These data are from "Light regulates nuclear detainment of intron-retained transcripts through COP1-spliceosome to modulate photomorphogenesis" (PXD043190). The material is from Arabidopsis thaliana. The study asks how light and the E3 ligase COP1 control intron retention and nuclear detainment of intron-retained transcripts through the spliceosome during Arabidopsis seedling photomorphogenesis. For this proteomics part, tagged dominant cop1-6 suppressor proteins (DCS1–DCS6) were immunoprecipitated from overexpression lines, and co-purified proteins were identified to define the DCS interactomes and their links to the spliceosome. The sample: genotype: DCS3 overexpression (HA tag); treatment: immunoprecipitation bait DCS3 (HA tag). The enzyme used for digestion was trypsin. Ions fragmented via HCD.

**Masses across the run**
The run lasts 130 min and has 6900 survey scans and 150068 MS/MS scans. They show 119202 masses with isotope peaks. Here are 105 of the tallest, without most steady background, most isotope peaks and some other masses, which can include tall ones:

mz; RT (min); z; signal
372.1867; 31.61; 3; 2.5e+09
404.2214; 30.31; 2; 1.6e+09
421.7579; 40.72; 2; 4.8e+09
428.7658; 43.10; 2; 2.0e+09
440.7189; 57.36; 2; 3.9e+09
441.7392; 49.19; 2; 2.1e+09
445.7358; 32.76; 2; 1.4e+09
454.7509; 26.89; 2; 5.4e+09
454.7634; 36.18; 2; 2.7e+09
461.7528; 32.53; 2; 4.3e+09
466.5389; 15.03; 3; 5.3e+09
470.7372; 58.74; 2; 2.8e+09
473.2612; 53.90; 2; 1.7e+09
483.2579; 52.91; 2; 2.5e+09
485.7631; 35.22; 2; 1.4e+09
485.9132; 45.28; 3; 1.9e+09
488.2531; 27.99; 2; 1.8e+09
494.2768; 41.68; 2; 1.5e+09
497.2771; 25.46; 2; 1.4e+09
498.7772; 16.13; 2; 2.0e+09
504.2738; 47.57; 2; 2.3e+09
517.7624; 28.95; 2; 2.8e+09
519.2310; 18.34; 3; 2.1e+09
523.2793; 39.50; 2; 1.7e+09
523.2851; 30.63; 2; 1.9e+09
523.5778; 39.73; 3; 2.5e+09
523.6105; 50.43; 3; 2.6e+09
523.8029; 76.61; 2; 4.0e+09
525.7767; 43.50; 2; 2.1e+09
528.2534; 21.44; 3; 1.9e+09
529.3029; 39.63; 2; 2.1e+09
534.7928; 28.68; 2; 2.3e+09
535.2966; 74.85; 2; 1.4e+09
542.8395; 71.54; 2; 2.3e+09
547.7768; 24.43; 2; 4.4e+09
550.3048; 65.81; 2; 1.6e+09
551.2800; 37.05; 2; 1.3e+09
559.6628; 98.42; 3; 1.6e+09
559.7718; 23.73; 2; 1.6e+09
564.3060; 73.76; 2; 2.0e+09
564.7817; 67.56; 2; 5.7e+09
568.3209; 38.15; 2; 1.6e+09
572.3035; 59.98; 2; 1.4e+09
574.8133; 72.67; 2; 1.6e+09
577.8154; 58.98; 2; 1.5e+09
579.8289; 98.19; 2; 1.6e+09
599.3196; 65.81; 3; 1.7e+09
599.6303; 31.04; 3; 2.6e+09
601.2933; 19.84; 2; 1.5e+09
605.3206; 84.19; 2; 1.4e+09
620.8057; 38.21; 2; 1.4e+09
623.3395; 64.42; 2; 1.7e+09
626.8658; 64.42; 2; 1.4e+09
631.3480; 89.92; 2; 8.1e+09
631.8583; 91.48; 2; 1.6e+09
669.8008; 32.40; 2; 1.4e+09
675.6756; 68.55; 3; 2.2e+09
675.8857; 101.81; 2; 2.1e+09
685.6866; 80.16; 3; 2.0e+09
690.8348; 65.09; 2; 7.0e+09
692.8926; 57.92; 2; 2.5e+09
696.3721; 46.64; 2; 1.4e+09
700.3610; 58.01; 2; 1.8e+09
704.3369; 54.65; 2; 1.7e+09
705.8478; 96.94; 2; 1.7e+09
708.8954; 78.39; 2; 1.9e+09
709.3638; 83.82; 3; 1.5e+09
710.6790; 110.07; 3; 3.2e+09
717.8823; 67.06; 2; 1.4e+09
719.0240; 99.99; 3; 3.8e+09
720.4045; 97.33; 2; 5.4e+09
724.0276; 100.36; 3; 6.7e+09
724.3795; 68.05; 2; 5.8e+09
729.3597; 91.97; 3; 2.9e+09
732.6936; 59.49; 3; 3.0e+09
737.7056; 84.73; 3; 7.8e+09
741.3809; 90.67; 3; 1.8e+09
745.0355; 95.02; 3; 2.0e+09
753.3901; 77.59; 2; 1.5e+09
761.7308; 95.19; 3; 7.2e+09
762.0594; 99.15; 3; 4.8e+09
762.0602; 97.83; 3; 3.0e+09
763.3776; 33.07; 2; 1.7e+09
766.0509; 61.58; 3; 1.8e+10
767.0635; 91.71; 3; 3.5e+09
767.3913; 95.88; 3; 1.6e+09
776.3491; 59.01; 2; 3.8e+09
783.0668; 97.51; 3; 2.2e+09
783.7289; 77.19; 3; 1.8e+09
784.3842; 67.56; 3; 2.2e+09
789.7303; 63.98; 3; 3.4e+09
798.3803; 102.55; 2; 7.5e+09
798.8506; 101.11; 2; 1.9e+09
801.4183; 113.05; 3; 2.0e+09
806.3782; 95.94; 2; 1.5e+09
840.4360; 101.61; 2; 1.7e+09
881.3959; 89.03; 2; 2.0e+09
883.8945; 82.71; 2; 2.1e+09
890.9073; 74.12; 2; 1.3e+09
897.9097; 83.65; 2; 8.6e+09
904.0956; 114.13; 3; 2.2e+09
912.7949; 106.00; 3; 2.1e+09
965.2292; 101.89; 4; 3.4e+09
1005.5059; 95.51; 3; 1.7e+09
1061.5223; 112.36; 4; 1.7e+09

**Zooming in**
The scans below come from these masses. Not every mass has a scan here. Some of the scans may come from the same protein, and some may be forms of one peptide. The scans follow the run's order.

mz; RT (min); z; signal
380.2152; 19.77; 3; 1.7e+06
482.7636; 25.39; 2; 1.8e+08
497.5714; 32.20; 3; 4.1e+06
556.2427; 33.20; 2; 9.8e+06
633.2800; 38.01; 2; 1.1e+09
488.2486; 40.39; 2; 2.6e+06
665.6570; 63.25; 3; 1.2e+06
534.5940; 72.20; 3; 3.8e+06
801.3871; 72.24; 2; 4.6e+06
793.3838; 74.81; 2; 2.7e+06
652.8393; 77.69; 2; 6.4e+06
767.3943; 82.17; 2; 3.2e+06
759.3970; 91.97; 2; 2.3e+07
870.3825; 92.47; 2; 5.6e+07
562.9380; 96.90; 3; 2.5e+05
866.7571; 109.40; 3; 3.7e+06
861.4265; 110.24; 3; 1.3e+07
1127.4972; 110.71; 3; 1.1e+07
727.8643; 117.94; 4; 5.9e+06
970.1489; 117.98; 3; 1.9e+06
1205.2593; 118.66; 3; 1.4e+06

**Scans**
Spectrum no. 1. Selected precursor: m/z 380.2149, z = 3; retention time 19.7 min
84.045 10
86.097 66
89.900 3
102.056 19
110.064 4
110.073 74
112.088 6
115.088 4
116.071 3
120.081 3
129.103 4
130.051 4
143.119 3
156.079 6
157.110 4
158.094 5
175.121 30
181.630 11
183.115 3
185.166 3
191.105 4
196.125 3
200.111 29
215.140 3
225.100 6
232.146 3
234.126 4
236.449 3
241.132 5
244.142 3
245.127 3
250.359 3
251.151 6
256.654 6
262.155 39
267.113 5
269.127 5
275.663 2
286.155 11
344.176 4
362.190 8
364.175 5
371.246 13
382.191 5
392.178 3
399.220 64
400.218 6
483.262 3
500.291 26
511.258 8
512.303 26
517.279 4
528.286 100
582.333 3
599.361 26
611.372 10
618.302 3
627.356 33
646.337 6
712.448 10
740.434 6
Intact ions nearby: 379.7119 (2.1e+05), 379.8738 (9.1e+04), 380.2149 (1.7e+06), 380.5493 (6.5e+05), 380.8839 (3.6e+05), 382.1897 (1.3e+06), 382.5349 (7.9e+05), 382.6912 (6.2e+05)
Assigned peaks:
immonium E-H2O: 84.045
immonium L/I: 86.097
immonium E: 102.056
immonium H: 110.073
immonium R-NH3: 112.088
y1-H2O: 157.110
y1-NH3: 158.094
y1: 175.121
y3-H2O^2+: 191.105
y3^2+: 200.111
internal HS: 225.100
y2-H2O: 244.142
y2-NH3: 245.127
y4^2+: 256.654
y2: 262.155
b2-NH3: 269.127
b2: 286.155
a3: 371.246
y3-NH3: 382.191
y3: 399.220
y8-NH3^2+: 483.262
a4: 500.291
b4-NH3: 511.258
y4: 512.303
b4: 528.286
a5: 599.361
y5: 611.372
b5: 627.356
a6: 712.448
b6: 740.434
Proposed peptide: RELEVIHSR [secure, 99%]

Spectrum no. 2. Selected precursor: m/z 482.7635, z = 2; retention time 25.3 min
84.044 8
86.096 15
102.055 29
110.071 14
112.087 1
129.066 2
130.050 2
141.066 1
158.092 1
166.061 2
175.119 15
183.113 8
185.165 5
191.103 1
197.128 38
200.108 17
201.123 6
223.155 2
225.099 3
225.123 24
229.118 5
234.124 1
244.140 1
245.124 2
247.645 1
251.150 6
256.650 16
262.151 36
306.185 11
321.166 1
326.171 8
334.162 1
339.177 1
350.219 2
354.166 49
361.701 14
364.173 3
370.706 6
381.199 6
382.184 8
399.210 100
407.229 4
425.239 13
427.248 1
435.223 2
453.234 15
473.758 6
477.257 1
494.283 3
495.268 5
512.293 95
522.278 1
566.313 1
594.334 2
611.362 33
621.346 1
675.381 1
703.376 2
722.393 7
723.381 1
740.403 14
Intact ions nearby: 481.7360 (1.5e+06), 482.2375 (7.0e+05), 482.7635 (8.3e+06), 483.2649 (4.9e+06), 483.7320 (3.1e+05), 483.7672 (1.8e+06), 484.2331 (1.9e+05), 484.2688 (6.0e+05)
Assigned peaks: none
Proposed peptide: unknown

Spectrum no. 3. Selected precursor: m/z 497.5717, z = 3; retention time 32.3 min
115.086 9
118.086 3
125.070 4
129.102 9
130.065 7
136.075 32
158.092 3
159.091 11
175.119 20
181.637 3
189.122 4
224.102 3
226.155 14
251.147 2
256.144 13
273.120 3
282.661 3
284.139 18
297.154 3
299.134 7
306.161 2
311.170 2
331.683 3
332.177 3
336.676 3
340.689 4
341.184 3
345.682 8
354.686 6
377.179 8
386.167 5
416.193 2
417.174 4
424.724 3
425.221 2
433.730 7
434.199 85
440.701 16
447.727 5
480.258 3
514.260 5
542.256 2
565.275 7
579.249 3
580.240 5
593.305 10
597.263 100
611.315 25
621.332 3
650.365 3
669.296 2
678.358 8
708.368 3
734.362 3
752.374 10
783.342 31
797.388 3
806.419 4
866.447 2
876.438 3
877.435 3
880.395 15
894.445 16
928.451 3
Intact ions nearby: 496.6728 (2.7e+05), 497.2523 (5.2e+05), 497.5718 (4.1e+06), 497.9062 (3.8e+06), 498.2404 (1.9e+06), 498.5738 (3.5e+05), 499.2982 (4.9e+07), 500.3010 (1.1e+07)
Assigned peaks:
immonium Y: 136.075
y1-NH3: 158.092
immonium W: 159.091
y1: 175.119
b2: 226.155
internal PW-CO: 256.144
y2-NH3: 273.120
internal PW: 284.139
b7-H2O^2+: 297.154
y5^2+: 299.134
b7^2+: 306.161
b8-H2O^2+: 345.682
b8^2+: 354.686
y3: 377.179
y4-H2O: 416.193
y4-NH3: 417.174
y4: 434.199
y7^2+: 440.701
b9^2+: 447.727
y5-H2O: 579.249
y5-NH3: 580.240
b7-H2O: 593.305
y5: 597.263
b7: 611.315
b8: 708.368
y6: 783.342
a9: 866.447
b9-H2O: 876.438
b9-H2O M+1: 877.435
y7: 880.395
b9: 894.445
Proposed peptide: PKGPSGSPWYGSDR [secure, 99%]

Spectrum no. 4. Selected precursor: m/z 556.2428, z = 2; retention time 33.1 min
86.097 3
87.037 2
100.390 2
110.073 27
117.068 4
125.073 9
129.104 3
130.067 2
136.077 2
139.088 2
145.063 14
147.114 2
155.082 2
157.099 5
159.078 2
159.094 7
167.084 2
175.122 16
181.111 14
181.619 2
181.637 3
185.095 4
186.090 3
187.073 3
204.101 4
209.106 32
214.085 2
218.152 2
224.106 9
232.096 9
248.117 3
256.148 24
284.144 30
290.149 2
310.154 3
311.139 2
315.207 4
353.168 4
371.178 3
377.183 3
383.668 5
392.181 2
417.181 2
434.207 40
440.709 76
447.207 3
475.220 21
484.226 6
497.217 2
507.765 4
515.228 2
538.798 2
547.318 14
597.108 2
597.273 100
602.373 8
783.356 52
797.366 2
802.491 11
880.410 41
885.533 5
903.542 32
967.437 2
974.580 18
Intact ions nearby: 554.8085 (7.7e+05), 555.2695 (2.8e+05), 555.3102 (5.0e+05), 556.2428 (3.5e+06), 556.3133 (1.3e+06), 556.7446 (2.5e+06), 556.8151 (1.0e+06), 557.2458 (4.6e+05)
Against scan 3, the neutral mass is about 379.22 Da lighter. Recurring here: scan 3's y1, y3, y4, y5, y6, y7 and y7^2+. Moved by the same mass: that scan's b7 to 232.096 (b3 here), b9 to 515.228 (b5 here).
Assigned peaks:
a2: 117.068
immonium Y: 136.077
b2: 145.063
internal SP-CO: 157.099
immonium W: 159.094
internal SP-H2O: 167.084
y1: 175.122
internal SP: 185.095
a3: 204.101
b3-H2O: 214.085
b3: 232.096
internal PW-CO: 256.148
internal PW: 284.144
y2: 290.149
b4-H2O: 311.139
internal SPW-H2O: 353.168
internal SPW: 371.178
y3: 377.183
y6-NH3^2+: 383.668
y6^2+: 392.181
y4-NH3: 417.181
y4: 434.207
y7^2+: 440.709
internal PWY: 447.207
y8-H2O^2+: 475.220
y8^2+: 484.226
b5-H2O: 497.217
b5: 515.228
y5: 597.273
y6: 783.356
y7: 880.410
y8: 967.437
Proposed peptide: SGSPWYGSDR [secure, 99%]

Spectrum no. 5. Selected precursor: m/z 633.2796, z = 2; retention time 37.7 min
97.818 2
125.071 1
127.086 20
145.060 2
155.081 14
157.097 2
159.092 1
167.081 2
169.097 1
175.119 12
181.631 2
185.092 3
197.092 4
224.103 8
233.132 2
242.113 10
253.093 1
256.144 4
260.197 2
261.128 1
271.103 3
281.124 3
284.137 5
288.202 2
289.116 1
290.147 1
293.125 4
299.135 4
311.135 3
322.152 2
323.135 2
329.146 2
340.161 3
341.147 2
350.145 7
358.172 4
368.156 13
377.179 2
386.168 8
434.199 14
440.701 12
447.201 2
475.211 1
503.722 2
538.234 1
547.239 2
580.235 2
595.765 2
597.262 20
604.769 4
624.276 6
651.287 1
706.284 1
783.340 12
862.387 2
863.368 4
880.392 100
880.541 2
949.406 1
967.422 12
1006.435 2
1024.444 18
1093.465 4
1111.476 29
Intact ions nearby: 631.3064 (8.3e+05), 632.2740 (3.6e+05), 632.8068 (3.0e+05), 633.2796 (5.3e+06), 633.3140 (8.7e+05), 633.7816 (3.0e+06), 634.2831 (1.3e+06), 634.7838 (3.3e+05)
Relative to scan 4, the neutral mass is about 154.07 Da heavier. The peaks in common include that scan's y2, y3, y4, y5, y6, y7, y7^2+ and y8. Shifted by that mass: scan 4's b2 to 299.135 (b4 here), b3 to 386.168 (b5 here).
Assigned peaks:
a2: 127.086
internal SG: 145.060
b2: 155.081
internal PS-CO: 157.097
immonium W: 159.092
internal PS-H2O: 167.081
y1: 175.119
internal PS: 185.092
b3-H2O: 224.103
b3: 242.113
internal PW-CO: 256.144
b4-H2O: 281.124
internal PW: 284.137
y2: 290.147
b4: 299.135
internal PSGS: 329.146
a5: 358.172
b5-H2O: 368.156
y3: 377.179
b5: 386.168
y4: 434.199
y7^2+: 440.701
internal PWY: 447.201
y8-H2O^2+: 475.211
y9-H2O^2+: 503.722
y10-H2O^2+: 547.239
y5-NH3: 580.235
y11-H2O^2+: 595.765
y5: 597.262
y11^2+: 604.769
p-H2O^2+: 624.276
b7-H2O: 651.287
internal PWYGSD: 706.284
y6: 783.340
y7-H2O: 862.387
y7-NH3: 863.368
y7: 880.392
y8: 967.422
y9-H2O: 1006.435
y9: 1024.444
y10-H2O: 1093.465
y10: 1111.476
Proposed peptide: GPSGSPWYGSDR [secure, 99%]

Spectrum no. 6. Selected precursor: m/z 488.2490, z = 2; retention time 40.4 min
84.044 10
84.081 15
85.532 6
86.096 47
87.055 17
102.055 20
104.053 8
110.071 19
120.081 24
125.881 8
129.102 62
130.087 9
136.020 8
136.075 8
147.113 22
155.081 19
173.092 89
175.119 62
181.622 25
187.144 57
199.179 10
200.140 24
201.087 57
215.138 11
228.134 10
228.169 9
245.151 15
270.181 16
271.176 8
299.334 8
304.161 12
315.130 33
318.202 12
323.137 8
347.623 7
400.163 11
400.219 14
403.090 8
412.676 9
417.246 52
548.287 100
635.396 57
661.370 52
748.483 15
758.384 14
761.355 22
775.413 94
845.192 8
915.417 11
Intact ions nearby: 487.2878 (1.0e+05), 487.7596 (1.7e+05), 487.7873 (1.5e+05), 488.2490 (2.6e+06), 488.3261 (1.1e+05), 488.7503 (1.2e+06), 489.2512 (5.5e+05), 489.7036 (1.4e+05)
Assigned peaks:
immonium E-H2O: 84.044
immonium L/I: 86.096
immonium N: 87.055
immonium E: 102.055
immonium M: 104.053
a2: 173.092
y1: 175.119
internal NL-CO: 200.140
b2: 201.087
internal NL: 228.134
y2: 304.161
b3: 315.130
y3-NH3: 400.219
y3: 417.246
y4: 548.287
y5: 661.370
y6-NH3: 758.384
y6: 775.413
Proposed peptide: AENLMLER [secure, 99%]

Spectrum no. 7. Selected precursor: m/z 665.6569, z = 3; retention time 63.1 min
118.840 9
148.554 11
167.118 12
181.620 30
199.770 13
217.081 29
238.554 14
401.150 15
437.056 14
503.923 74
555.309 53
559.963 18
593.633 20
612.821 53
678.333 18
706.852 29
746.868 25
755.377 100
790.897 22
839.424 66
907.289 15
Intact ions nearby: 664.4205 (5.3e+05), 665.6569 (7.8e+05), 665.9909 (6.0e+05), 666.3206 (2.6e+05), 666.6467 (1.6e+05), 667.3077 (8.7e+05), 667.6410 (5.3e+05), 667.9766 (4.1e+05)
Assigned peaks: none
Proposed peptide: unknown

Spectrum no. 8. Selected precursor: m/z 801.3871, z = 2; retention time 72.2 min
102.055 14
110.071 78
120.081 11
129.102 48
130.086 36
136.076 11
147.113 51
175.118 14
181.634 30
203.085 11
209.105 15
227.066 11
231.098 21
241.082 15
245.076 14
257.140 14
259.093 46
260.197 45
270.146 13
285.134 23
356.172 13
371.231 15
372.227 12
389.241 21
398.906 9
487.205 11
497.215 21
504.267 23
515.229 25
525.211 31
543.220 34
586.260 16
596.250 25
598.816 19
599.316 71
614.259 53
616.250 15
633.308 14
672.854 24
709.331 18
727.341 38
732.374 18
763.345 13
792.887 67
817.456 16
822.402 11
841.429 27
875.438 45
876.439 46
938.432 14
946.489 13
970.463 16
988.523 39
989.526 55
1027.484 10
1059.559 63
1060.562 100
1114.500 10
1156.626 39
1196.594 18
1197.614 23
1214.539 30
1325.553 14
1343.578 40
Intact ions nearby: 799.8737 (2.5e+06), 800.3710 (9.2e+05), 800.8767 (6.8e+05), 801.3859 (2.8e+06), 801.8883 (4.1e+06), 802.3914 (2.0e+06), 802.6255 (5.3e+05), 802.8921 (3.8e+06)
Assigned peaks:
a1: 102.055
immonium H: 110.071
immonium F: 120.081
y1-H2O: 129.102
y1-NH3: 130.086
y1: 147.113
internal HA: 209.105
internal ED-H2O: 227.066
a2: 231.098
b2-H2O: 241.082
internal ED: 245.076
internal FH-CO: 257.140
b2: 259.093
y2: 260.197
internal FH: 285.134
internal FHA: 356.172
y3-H2O: 371.231
y3: 389.241
internal LEED: 487.205
y4: 504.267
a4: 515.229
b4-H2O: 525.211
b4: 543.220
a5: 586.260
b5-H2O: 596.250
y10^2+: 598.816
b5: 614.259
y5: 633.308
b6-H2O: 709.331
b6: 727.341
y7: 875.438
y7 M+1: 876.439
y8: 988.523
y9: 1059.559
Proposed peptide: EEFHAILEEDELK [secure, 99%]

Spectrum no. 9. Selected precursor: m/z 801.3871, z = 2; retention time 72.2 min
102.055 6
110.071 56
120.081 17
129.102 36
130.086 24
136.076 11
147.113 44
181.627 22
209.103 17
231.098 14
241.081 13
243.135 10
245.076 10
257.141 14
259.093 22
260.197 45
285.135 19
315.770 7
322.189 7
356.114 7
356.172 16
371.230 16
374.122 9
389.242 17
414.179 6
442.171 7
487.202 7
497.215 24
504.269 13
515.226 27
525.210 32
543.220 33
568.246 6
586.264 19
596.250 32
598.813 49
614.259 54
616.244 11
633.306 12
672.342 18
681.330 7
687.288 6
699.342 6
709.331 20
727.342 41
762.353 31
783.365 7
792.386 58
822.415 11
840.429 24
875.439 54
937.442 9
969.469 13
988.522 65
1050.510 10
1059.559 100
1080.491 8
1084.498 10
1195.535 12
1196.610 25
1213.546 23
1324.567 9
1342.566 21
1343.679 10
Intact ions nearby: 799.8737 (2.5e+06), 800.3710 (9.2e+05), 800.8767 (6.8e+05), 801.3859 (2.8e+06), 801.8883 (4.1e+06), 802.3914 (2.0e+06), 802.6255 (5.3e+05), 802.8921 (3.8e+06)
The same precursor as scan 8 and at about the same time. The peaks in common include that scan's y2, y3, y4, y5, y7, y8, y9 and y10^2+.
Assigned peaks:
a1: 102.055
immonium H: 110.071
immonium F: 120.081
y1-H2O: 129.102
y1-NH3: 130.086
y1: 147.113
internal HA: 209.103
a2: 231.098
b2-H2O: 241.081
internal LE: 243.135
internal ED: 245.076
internal FH-CO: 257.141
b2: 259.093
y2: 260.197
internal FH: 285.135
internal HAI: 322.189
internal FHA: 356.172
y3-H2O: 371.230
internal EED: 374.122
y3: 389.242
internal EFH: 414.179
internal LEED: 487.202
y4: 504.269
a4: 515.226
b4-H2O: 525.210
b4: 543.220
a5: 586.264
b5-H2O: 596.250
y10^2+: 598.813
b5: 614.259
y5: 633.306
y11^2+: 672.342
b6-H2O: 709.331
b6: 727.342
y6: 762.353
p-H2O^2+: 792.386
b7-H2O: 822.415
b7: 840.429
y7: 875.439
b8: 969.469
y8: 988.522
y9: 1059.559
b9-H2O: 1080.491
b10-H2O: 1195.535
y10: 1196.610
b10: 1213.546
b11-H2O: 1324.567
b11: 1342.566
y11: 1343.679
Proposed peptide: EEFHAILEEDELK [secure, 99%]

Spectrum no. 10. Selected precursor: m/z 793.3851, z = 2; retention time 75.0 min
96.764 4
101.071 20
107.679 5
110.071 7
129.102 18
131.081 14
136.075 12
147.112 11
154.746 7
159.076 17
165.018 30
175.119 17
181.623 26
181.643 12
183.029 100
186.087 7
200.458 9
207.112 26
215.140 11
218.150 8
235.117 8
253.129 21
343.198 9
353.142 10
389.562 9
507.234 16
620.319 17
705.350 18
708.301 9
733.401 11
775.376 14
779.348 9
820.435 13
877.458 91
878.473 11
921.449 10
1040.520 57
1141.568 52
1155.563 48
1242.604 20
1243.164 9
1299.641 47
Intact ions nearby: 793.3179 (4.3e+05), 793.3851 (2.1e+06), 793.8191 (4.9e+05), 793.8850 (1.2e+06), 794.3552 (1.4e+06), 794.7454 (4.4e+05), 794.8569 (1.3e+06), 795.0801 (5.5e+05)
Assigned peaks:
immonium Q: 101.071
a2: 131.081
immonium Y: 136.075
b2: 159.076
y1: 175.119
internal QG: 186.087
y4: 507.234
y5: 620.319
y13-H2O^2+: 705.350
y6: 733.401
y7: 820.435
y8: 877.458
y9: 1040.520
y10: 1141.568
y11: 1242.604
y12: 1299.641
Proposed peptide: SAQGTTYGSLLNSMR [secure, 99%]

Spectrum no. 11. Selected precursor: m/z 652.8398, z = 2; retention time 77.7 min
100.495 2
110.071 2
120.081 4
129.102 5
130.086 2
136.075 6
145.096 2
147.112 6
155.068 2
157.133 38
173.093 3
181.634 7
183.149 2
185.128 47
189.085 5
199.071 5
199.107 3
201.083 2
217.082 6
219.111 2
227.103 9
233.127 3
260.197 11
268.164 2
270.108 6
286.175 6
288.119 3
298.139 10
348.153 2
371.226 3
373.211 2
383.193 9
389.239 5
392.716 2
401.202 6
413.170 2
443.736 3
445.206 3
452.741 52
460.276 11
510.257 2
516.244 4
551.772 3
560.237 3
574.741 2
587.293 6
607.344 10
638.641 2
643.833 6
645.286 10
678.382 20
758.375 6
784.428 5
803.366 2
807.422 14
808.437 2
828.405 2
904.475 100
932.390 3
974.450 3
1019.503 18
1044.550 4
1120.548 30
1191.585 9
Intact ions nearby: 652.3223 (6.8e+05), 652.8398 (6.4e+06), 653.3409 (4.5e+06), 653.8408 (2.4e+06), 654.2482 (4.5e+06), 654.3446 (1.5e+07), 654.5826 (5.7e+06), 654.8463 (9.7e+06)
Assigned peaks:
immonium F: 120.081
y1-H2O: 129.102
y1-NH3: 130.086
internal AT-CO: 145.096
y1: 147.112
a2: 157.133
internal AT: 173.093
b2: 185.128
internal TD-CO: 189.085
internal TD-H2O: 199.071
internal PE-CO: 199.107
internal TD: 217.082
internal AF: 219.111
internal PE: 227.103
y2: 260.197
b3-H2O: 268.164
internal ATD-H2O: 270.108
b3: 286.175
internal ATD: 288.119
internal PEA: 298.139
internal EAF: 348.153
y3-H2O: 371.226
b4-H2O: 383.193
y3: 389.239
b4: 401.202
y8-H2O^2+: 443.736
internal PEAF: 445.206
y8^2+: 452.741
y4: 460.276
y9^2+: 510.257
internal PEAFA: 516.244
y10-H2O^2+: 551.772
y11-H2O^2+: 587.293
y5: 607.344
p-H2O^2+: 643.833
internal PEAFAE: 645.286
y6: 678.382
y7: 807.422
y8: 904.475
y9: 1019.503
y10: 1120.548
y11: 1191.585
Proposed peptide: LATDPEAFAELK [secure, 99%]

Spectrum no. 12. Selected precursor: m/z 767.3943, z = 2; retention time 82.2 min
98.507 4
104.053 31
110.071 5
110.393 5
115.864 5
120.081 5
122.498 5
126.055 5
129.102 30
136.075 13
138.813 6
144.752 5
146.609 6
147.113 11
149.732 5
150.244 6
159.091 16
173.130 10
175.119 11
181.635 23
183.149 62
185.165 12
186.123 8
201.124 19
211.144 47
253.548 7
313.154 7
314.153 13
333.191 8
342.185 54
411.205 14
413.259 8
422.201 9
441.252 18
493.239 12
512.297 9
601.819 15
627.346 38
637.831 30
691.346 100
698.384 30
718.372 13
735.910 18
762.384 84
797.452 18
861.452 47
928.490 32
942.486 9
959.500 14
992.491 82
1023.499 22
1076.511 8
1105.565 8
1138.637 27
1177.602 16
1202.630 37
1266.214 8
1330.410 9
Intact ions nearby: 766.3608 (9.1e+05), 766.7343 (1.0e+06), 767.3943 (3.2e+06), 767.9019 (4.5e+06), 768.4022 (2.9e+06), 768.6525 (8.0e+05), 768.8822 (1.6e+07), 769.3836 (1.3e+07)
Assigned peaks:
immonium M: 104.053
y1-H2O: 129.102
y1: 147.113
a2: 173.130
internal PI-CO: 183.149
b2: 201.124
internal PI: 211.144
b3-H2O: 314.153
internal MPI: 342.185
b4-H2O: 411.205
internal PIMV: 441.252
y4: 493.239
y11^2+: 601.819
y6-CH4SO: 627.346
y6: 691.346
y7-CH4SO: 698.384
y7: 762.384
y8-CH4SO: 797.452
y8: 861.452
y9-CH4SO: 928.490
y9: 992.491
y10: 1105.565
y11-CH4SO: 1138.637
y11: 1202.630
Proposed peptide: ISMPIMVAPTAM(+15.99)QK [secure, 99%]

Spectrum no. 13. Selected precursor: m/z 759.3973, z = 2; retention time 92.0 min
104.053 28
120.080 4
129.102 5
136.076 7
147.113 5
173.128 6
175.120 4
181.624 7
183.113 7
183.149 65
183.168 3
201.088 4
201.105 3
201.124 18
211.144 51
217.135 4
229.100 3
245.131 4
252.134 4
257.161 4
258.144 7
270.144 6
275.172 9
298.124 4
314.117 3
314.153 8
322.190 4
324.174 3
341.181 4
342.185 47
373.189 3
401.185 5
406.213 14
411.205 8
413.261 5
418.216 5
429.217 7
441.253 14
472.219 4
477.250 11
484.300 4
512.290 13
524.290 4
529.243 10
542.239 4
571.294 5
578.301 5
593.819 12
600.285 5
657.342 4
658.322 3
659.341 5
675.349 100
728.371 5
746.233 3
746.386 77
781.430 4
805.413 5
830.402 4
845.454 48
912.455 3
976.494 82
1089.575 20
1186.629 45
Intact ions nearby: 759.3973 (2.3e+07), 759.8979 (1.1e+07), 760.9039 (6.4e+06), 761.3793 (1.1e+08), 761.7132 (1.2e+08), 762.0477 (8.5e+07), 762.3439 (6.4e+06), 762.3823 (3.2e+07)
Compared with scan 12, this peptide measures about 15.99 Da lighter. Shared peaks include that scan's b2 and y1. Moved by the same mass: that scan's y4 to 477.250, y6 to 675.349, y7 to 746.386, y8 to 845.454, y9 to 976.494.
Assigned peaks:
immonium M: 104.053
y1-H2O: 129.102
y1: 147.113
a2: 173.128
b2-H2O: 183.113
internal PI-CO: 183.149
internal MP-CO: 201.105
b2: 201.124
internal PI: 211.144
internal IM-CO: 217.135
internal MP: 229.100
internal IM: 245.131
internal APT-H2O: 252.134
y2-H2O: 257.161
y2-NH3: 258.144
internal APT: 270.144
y2: 275.172
b3-H2O: 314.153
internal APTA: 341.181
internal MPI: 342.185
internal PTAM: 401.185
y3: 406.213
b4-H2O: 411.205
b4: 429.217
internal PIMV: 441.253
y4: 477.250
internal PIMVA: 512.290
b5-H2O: 524.290
internal PTAMQ: 529.243
y5: 578.301
y11^2+: 593.819
y6-H2O: 657.342
y6-NH3: 658.322
y12^2+: 659.341
y6: 675.349
y7-H2O: 728.371
y7: 746.386
y8: 845.454
y9: 976.494
y10: 1089.575
y11: 1186.629
Proposed peptide: ISMPIMVAPTAMQK [secure, 99%]

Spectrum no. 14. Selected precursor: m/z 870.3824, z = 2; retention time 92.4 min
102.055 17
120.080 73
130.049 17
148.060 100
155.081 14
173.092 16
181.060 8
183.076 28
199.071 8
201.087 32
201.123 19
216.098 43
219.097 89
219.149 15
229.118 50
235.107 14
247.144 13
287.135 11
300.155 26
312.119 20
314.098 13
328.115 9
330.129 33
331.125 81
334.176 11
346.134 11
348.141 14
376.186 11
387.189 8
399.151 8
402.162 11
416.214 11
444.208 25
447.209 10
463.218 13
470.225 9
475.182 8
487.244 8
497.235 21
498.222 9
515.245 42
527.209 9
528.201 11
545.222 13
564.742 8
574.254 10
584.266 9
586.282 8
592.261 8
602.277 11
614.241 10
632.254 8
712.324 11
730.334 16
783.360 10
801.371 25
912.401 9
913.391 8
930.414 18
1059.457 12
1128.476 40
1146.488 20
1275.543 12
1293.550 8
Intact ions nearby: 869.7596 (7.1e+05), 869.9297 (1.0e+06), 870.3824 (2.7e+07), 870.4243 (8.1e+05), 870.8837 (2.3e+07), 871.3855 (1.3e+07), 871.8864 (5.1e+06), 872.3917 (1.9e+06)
Assigned peaks: none
Proposed peptide: no reliable match

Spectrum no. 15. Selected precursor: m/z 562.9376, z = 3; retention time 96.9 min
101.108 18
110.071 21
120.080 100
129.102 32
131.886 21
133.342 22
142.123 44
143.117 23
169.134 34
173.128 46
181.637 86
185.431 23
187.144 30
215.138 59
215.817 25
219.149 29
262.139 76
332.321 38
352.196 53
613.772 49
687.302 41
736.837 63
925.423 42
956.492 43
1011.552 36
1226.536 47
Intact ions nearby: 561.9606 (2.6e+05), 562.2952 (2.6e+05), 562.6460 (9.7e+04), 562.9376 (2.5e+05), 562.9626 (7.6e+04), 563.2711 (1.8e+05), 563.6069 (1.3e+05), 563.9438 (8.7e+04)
Assigned peaks:
immonium K: 101.108
immonium F: 120.080
y1-H2O: 129.102
a2: 187.144
b2: 215.138
y2: 262.139
y10^2+: 613.772
y11^2+: 687.302
y12^2+: 736.837
y8: 925.423
y10: 1226.536
Proposed peptide: LTVFDWDKFTGDDK [probable, 90%]

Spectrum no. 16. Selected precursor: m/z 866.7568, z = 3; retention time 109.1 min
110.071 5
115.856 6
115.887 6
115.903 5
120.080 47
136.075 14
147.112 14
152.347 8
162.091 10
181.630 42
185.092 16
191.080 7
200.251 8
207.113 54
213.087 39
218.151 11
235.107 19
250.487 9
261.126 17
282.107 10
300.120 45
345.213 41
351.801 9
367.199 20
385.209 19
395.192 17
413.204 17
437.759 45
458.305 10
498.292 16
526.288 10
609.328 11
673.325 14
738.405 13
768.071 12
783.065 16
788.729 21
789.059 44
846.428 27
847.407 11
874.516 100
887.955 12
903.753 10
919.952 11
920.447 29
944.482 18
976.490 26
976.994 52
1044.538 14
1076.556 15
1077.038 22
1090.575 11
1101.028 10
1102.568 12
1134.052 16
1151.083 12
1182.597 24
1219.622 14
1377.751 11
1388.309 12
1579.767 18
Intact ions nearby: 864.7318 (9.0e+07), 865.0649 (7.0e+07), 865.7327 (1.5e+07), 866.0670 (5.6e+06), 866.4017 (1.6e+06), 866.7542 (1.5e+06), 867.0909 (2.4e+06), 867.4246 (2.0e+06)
Assigned peaks:
immonium F: 120.080
immonium Y: 136.075
y1: 147.112
internal SP: 185.092
a2: 207.113
internal PD: 213.087
b2: 235.107
internal LM(+15.99): 261.126
internal SPD-H2O: 282.107
internal SPD: 300.120
y3: 345.213
internal PDSI: 413.204
y7^2+: 437.759
y4: 458.305
internal PDSIL: 526.288
internal PDSILM(+15.99): 673.325
y20^3+: 788.729
y20^3+ M+1: 789.059
y14^2+: 846.428
y7: 874.516
y15^2+: 919.952
y16-CH4SO^2+: 944.482
y16^2+: 976.490
y16^2+ M+1: 976.994
y18^2+: 1076.556
y9: 1090.575
y19^2+: 1134.052
y20^2+: 1182.597
y10: 1219.622
Proposed peptide: FSPDSILM(+15.99)LTEEETDPYRIPTK [secure, 99%]

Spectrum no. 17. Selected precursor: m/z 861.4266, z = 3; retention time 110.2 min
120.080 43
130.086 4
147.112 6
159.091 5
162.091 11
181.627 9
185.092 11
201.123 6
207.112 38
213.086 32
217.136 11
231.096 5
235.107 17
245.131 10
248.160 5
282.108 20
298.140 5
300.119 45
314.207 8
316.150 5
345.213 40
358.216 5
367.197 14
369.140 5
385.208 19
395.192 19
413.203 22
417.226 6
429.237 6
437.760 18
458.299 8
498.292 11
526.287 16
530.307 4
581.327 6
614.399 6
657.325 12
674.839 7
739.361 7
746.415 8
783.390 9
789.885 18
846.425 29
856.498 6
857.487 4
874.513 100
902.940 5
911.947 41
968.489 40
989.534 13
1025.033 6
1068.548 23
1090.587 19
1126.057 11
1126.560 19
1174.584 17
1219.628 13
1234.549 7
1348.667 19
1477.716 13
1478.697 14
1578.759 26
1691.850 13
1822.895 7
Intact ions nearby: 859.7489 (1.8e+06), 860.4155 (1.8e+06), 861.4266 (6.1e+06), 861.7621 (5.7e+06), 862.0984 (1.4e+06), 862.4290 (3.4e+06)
Compared with scan 16, the neutral mass is about 15.99 Da lighter. The peaks in common include that scan's y1, y3, y4, y7, y7^2+, y9, y10 and y14^2+. Shifted by that mass, divided by the ion's charge: scan 16's y15^2+ to 911.947, y16^2+ to 968.489, y18^2+ to 1068.548, y19^2+ to 1126.057, y20^2+ to 1174.584.
Assigned peaks:
immonium F: 120.080
y1-NH3: 130.086
y1: 147.112
internal SP: 185.092
internal SI: 201.123
a2: 207.112
internal PD: 213.086
internal LM-CO: 217.136
internal TE: 231.096
b2: 235.107
internal LM: 245.131
y2: 248.160
internal SPD-H2O: 282.108
internal DSI-H2O: 298.140
internal SPD: 300.119
internal SIL: 314.207
internal DSI: 316.150
y3: 345.213
internal ILM: 358.216
internal PDSI: 413.203
internal PYR: 417.226
internal DSIL: 429.237
y7^2+: 437.760
y4: 458.299
internal PDSIL: 526.287
internal PYRI: 530.307
y5: 614.399
internal PDSILM: 657.325
y11^2+: 674.839
y12^2+: 739.361
y20^3+: 783.390
y13^2+: 789.885
y14^2+: 846.425
y7-H2O: 856.498
y7-NH3: 857.487
y7: 874.513
y15-H2O^2+: 902.940
y15^2+: 911.947
y16^2+: 968.489
y8: 989.534
y17^2+: 1025.033
y18^2+: 1068.548
y9: 1090.587
y19^2+: 1126.057
y19^2+ M+1: 1126.560
y20^2+: 1174.584
y10: 1219.628
y11: 1348.667
y12: 1477.716
y13: 1578.759
y14: 1691.850
y15: 1822.895
Proposed peptide: FSPDSILMLTEEETDPYRIPTK [secure, 99%]

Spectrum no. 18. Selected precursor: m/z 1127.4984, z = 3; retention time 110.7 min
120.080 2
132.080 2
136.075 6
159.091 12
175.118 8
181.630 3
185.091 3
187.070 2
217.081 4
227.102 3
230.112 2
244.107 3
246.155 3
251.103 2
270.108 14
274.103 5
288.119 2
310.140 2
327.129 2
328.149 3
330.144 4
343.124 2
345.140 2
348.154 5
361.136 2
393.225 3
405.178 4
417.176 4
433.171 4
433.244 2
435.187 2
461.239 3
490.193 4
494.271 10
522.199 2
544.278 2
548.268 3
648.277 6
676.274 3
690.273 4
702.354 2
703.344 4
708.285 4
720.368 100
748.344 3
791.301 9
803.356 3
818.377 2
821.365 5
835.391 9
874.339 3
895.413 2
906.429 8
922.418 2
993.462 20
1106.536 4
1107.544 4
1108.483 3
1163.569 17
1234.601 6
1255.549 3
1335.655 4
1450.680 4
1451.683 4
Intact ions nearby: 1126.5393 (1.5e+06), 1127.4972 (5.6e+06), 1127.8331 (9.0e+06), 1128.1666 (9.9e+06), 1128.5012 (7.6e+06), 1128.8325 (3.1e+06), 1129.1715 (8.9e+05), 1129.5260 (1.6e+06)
Assigned peaks:
immonium F: 120.080
immonium Y: 136.075
immonium W: 159.091
y1: 175.118
internal SP: 185.091
internal GE: 187.070
internal ES: 217.081
internal PE: 227.102
internal TAG: 230.112
internal GW: 244.107
y2: 246.155
internal SY: 251.103
internal PGD: 270.108
b3: 274.103
internal TGE: 288.119
internal PET-H2O: 310.140
internal PET: 328.149
internal PSY-H2O: 330.144
b4-H2O: 343.124
internal DTAG: 345.140
internal PSY: 348.154
b4: 361.136
y3: 393.225
internal FPGD: 417.176
internal PGDY: 433.171
internal SPSY: 435.187
internal PSYL: 461.239
internal PGDYG: 490.193
y4: 494.271
internal DYGW: 522.199
internal PGDYGW: 676.274
b7-H2O: 690.273
y6-H2O: 702.354
y6-NH3: 703.344
b7: 708.285
y6: 720.368
b8-H2O: 803.356
y7-NH3: 818.377
b8: 821.365
y7: 835.391
y8: 906.429
b9: 922.418
y9: 993.462
y10: 1106.536
y10 M+1: 1107.544
b11: 1108.483
y11: 1163.569
y12: 1234.601
b12: 1255.549
y13: 1335.655
y14: 1450.680
y14 M+1: 1451.683
Proposed peptide: SGESPSYLTGEFPGDYGWDTAGLSADPETFAR [secure, 99%]

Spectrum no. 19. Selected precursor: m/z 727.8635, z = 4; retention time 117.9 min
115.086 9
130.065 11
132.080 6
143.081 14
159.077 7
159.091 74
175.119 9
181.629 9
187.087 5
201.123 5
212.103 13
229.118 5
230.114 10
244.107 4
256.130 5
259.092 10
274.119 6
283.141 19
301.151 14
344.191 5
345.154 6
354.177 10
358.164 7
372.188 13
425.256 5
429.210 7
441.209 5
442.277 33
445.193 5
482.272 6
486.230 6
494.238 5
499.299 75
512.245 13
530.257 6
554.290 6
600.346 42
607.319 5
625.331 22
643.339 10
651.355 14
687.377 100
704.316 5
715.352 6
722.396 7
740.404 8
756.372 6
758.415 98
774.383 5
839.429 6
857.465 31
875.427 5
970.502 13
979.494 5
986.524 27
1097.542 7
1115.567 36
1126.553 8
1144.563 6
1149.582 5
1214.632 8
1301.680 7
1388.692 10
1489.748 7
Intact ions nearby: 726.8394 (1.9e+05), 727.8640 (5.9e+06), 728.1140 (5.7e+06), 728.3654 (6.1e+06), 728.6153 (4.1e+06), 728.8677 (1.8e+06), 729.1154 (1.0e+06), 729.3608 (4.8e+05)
Assigned peaks:
a2: 115.086
b2: 143.081
internal AS: 159.077
immonium W: 159.091
y1: 175.119
internal LS: 201.123
b3-H2O: 212.103
internal VE: 229.118
b3: 230.114
internal TGP: 256.130
internal EE: 259.092
internal SW: 274.119
b4-H2O: 283.141
b4: 301.151
y7^2+: 344.191
internal SWA: 345.154
b5-H2O: 354.177
b5: 372.188
b6: 429.210
y4: 442.277
internal SVEE: 445.193
y5-NH3: 482.272
y5: 499.299
b7-H2O: 512.245
b7: 530.257
y6: 600.346
b8-H2O: 625.331
b8: 643.339
y7: 687.377
y8-H2O: 740.404
b9-H2O: 756.372
y8: 758.415
b9: 774.383
b10: 875.427
b11-H2O: 970.502
y10: 986.524
y11: 1115.567
b13-H2O: 1144.563
y12: 1214.632
y13: 1301.680
y14: 1388.692
y15: 1489.748
Proposed peptide: AASAAGTIMTLSSWATSSVEEVASTGPGIR [secure, 99%]

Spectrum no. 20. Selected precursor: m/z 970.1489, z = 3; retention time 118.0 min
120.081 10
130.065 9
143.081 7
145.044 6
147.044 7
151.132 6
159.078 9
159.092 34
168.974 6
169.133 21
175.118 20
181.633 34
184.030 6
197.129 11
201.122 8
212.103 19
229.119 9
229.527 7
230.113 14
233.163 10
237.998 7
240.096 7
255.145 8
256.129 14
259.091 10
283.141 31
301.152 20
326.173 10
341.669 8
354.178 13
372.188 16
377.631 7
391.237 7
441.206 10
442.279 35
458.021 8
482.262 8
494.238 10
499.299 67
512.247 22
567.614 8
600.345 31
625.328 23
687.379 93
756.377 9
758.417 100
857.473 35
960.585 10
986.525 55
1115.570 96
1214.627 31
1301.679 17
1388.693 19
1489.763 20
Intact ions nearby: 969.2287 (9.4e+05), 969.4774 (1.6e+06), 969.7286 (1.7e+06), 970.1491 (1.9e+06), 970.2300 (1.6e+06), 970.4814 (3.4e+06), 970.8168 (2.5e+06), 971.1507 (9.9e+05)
Same neutral mass as scan 19, at another charge and at about the same time. The peaks in common include scan 19's y7, y8, y10, y11, y12, y13, y14 and y15.
Assigned peaks:
b2: 143.081
internal AS: 159.078
immonium W: 159.092
y1: 175.118
internal LS: 201.122
b3-H2O: 212.103
internal VE: 229.119
b3: 230.113
internal TGP: 256.129
internal EE: 259.091
b4-H2O: 283.141
b4: 301.152
b5-H2O: 354.178
b5: 372.188
y4: 442.279
y5: 499.299
b7-H2O: 512.247
y6: 600.345
b8-H2O: 625.328
y7: 687.379
b9-H2O: 756.377
y8: 758.417
y9: 857.473
y10: 986.525
y11: 1115.570
y12: 1214.627
y13: 1301.679
y14: 1388.693
y15: 1489.763
Proposed peptide: AASAAGTIMTLSSWATSSVEEVASTGPGIR [secure, 99%]

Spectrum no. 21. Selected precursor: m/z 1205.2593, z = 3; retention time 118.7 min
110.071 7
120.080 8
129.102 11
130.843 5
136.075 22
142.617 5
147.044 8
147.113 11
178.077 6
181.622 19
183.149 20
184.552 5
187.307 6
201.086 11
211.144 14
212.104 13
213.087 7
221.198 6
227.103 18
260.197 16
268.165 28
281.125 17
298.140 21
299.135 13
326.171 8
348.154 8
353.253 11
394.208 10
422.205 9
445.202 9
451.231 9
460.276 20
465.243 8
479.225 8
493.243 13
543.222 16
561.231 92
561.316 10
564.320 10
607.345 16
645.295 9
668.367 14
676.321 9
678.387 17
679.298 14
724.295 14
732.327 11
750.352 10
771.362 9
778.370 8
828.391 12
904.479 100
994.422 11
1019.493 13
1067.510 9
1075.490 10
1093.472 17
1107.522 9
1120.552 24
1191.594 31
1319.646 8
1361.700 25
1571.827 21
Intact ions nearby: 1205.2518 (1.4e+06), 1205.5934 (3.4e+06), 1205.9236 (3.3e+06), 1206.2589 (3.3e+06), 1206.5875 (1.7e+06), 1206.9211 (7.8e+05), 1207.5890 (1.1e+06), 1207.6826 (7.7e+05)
Assigned peaks:
immonium F: 120.080
y1-H2O: 129.102
immonium Y: 136.075
y1: 147.113
internal PGG: 212.104
y2: 260.197
internal GPL: 268.165
internal PEA: 298.140
internal PGGS: 299.135
internal DPL: 326.171
internal EAF: 348.154
a6: 451.231
y4: 460.276
b6: 479.225
internal PGGSFD: 561.231
y5: 607.345
y6: 678.387
b9: 778.370
y8: 904.479
y9: 1019.493
b12: 1093.472
y10: 1120.552
y11: 1191.594
b14: 1319.646
y13: 1361.700
y15: 1571.827
Proposed peptide: VAGN(-17.03)GPLGEAEDLLYPGGSFDPLGLATDPEAFAELK [outside chance, 35%]; else none of these [favoured, 65%]

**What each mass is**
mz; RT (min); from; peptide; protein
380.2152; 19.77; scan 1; RELEVIHSR; LHCB1.3 (or a close relative)
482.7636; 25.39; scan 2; unassigned; -
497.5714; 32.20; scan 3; PKGPSGSPWYGSDR; LHCB1.3 (or a close relative)
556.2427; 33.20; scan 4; SGSPWYGSDR; LHCB1.3 (or a close relative)
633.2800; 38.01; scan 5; GPSGSPWYGSDR; LHCB1.3 (or a close relative)
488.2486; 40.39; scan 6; AENLMLER; ASP5
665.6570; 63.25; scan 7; unassigned; -
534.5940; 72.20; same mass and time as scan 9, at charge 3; EEFHAILEEDELK; ARF3
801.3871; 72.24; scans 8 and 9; EEFHAILEEDELK; ARF3
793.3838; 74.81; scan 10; SAQGTTYGSLLNSMR; AMC1
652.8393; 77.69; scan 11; LATDPEAFAELK; LHCB1.3 (or a close relative)
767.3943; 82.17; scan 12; ISMPIMVAPTAM(+15.99)QK; GLO1
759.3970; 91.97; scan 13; ISMPIMVAPTAMQK; GLO1
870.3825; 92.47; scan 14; unassigned; -
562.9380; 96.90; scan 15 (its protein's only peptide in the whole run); LTVFDWDKFTGDDK; CAR10 (rests on one peptide)
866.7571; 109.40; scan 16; FSPDSILM(+15.99)LTEEETDPYRIPTK; AMC1
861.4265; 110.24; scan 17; FSPDSILMLTEEETDPYRIPTK; AMC1
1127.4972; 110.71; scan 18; SGESPSYLTGEFPGDYGWDTAGLSADPETFAR; LHCB1.3 (or a close relative)
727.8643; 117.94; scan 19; AASAAGTIMTLSSWATSSVEEVASTGPGIR; GLO1 (or a close relative)
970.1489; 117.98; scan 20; AASAAGTIMTLSSWATSSVEEVASTGPGIR; GLO1 (or a close relative)
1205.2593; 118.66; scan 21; VAGN(-17.03)GPLGEAEDLLYPGGSFDPLGLATDPEAFAELK (only a guess); LHCB1.3 (or a close relative), if the peptide is right

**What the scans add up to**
- Scans 1, 3, 4, 5, 11 and 18: 6 peptides of Chlorophyll a-b binding protein 1, chloroplastic (LHCB1.3, P04778). These scans cover residues 42-55, 63-94, 96-104 and 201-212 of its 267 residues. Each could also come from a close relative. Scan 21 may belong here too.
- Scans 10, 16 and 17: 2 peptides of Metacaspase-1 (AMC1, Q7XJE6). These scans cover residues 116-137 and 298-312 of its 367 residues.
- Scans 12, 13, 19 and 20: 2 peptides of Glycolate oxidase 1 (GLO1, Q9LRR9). These scans cover residues 69-82 and 95-124 of its 367 residues. 1 of the peptides could also come from a close relative.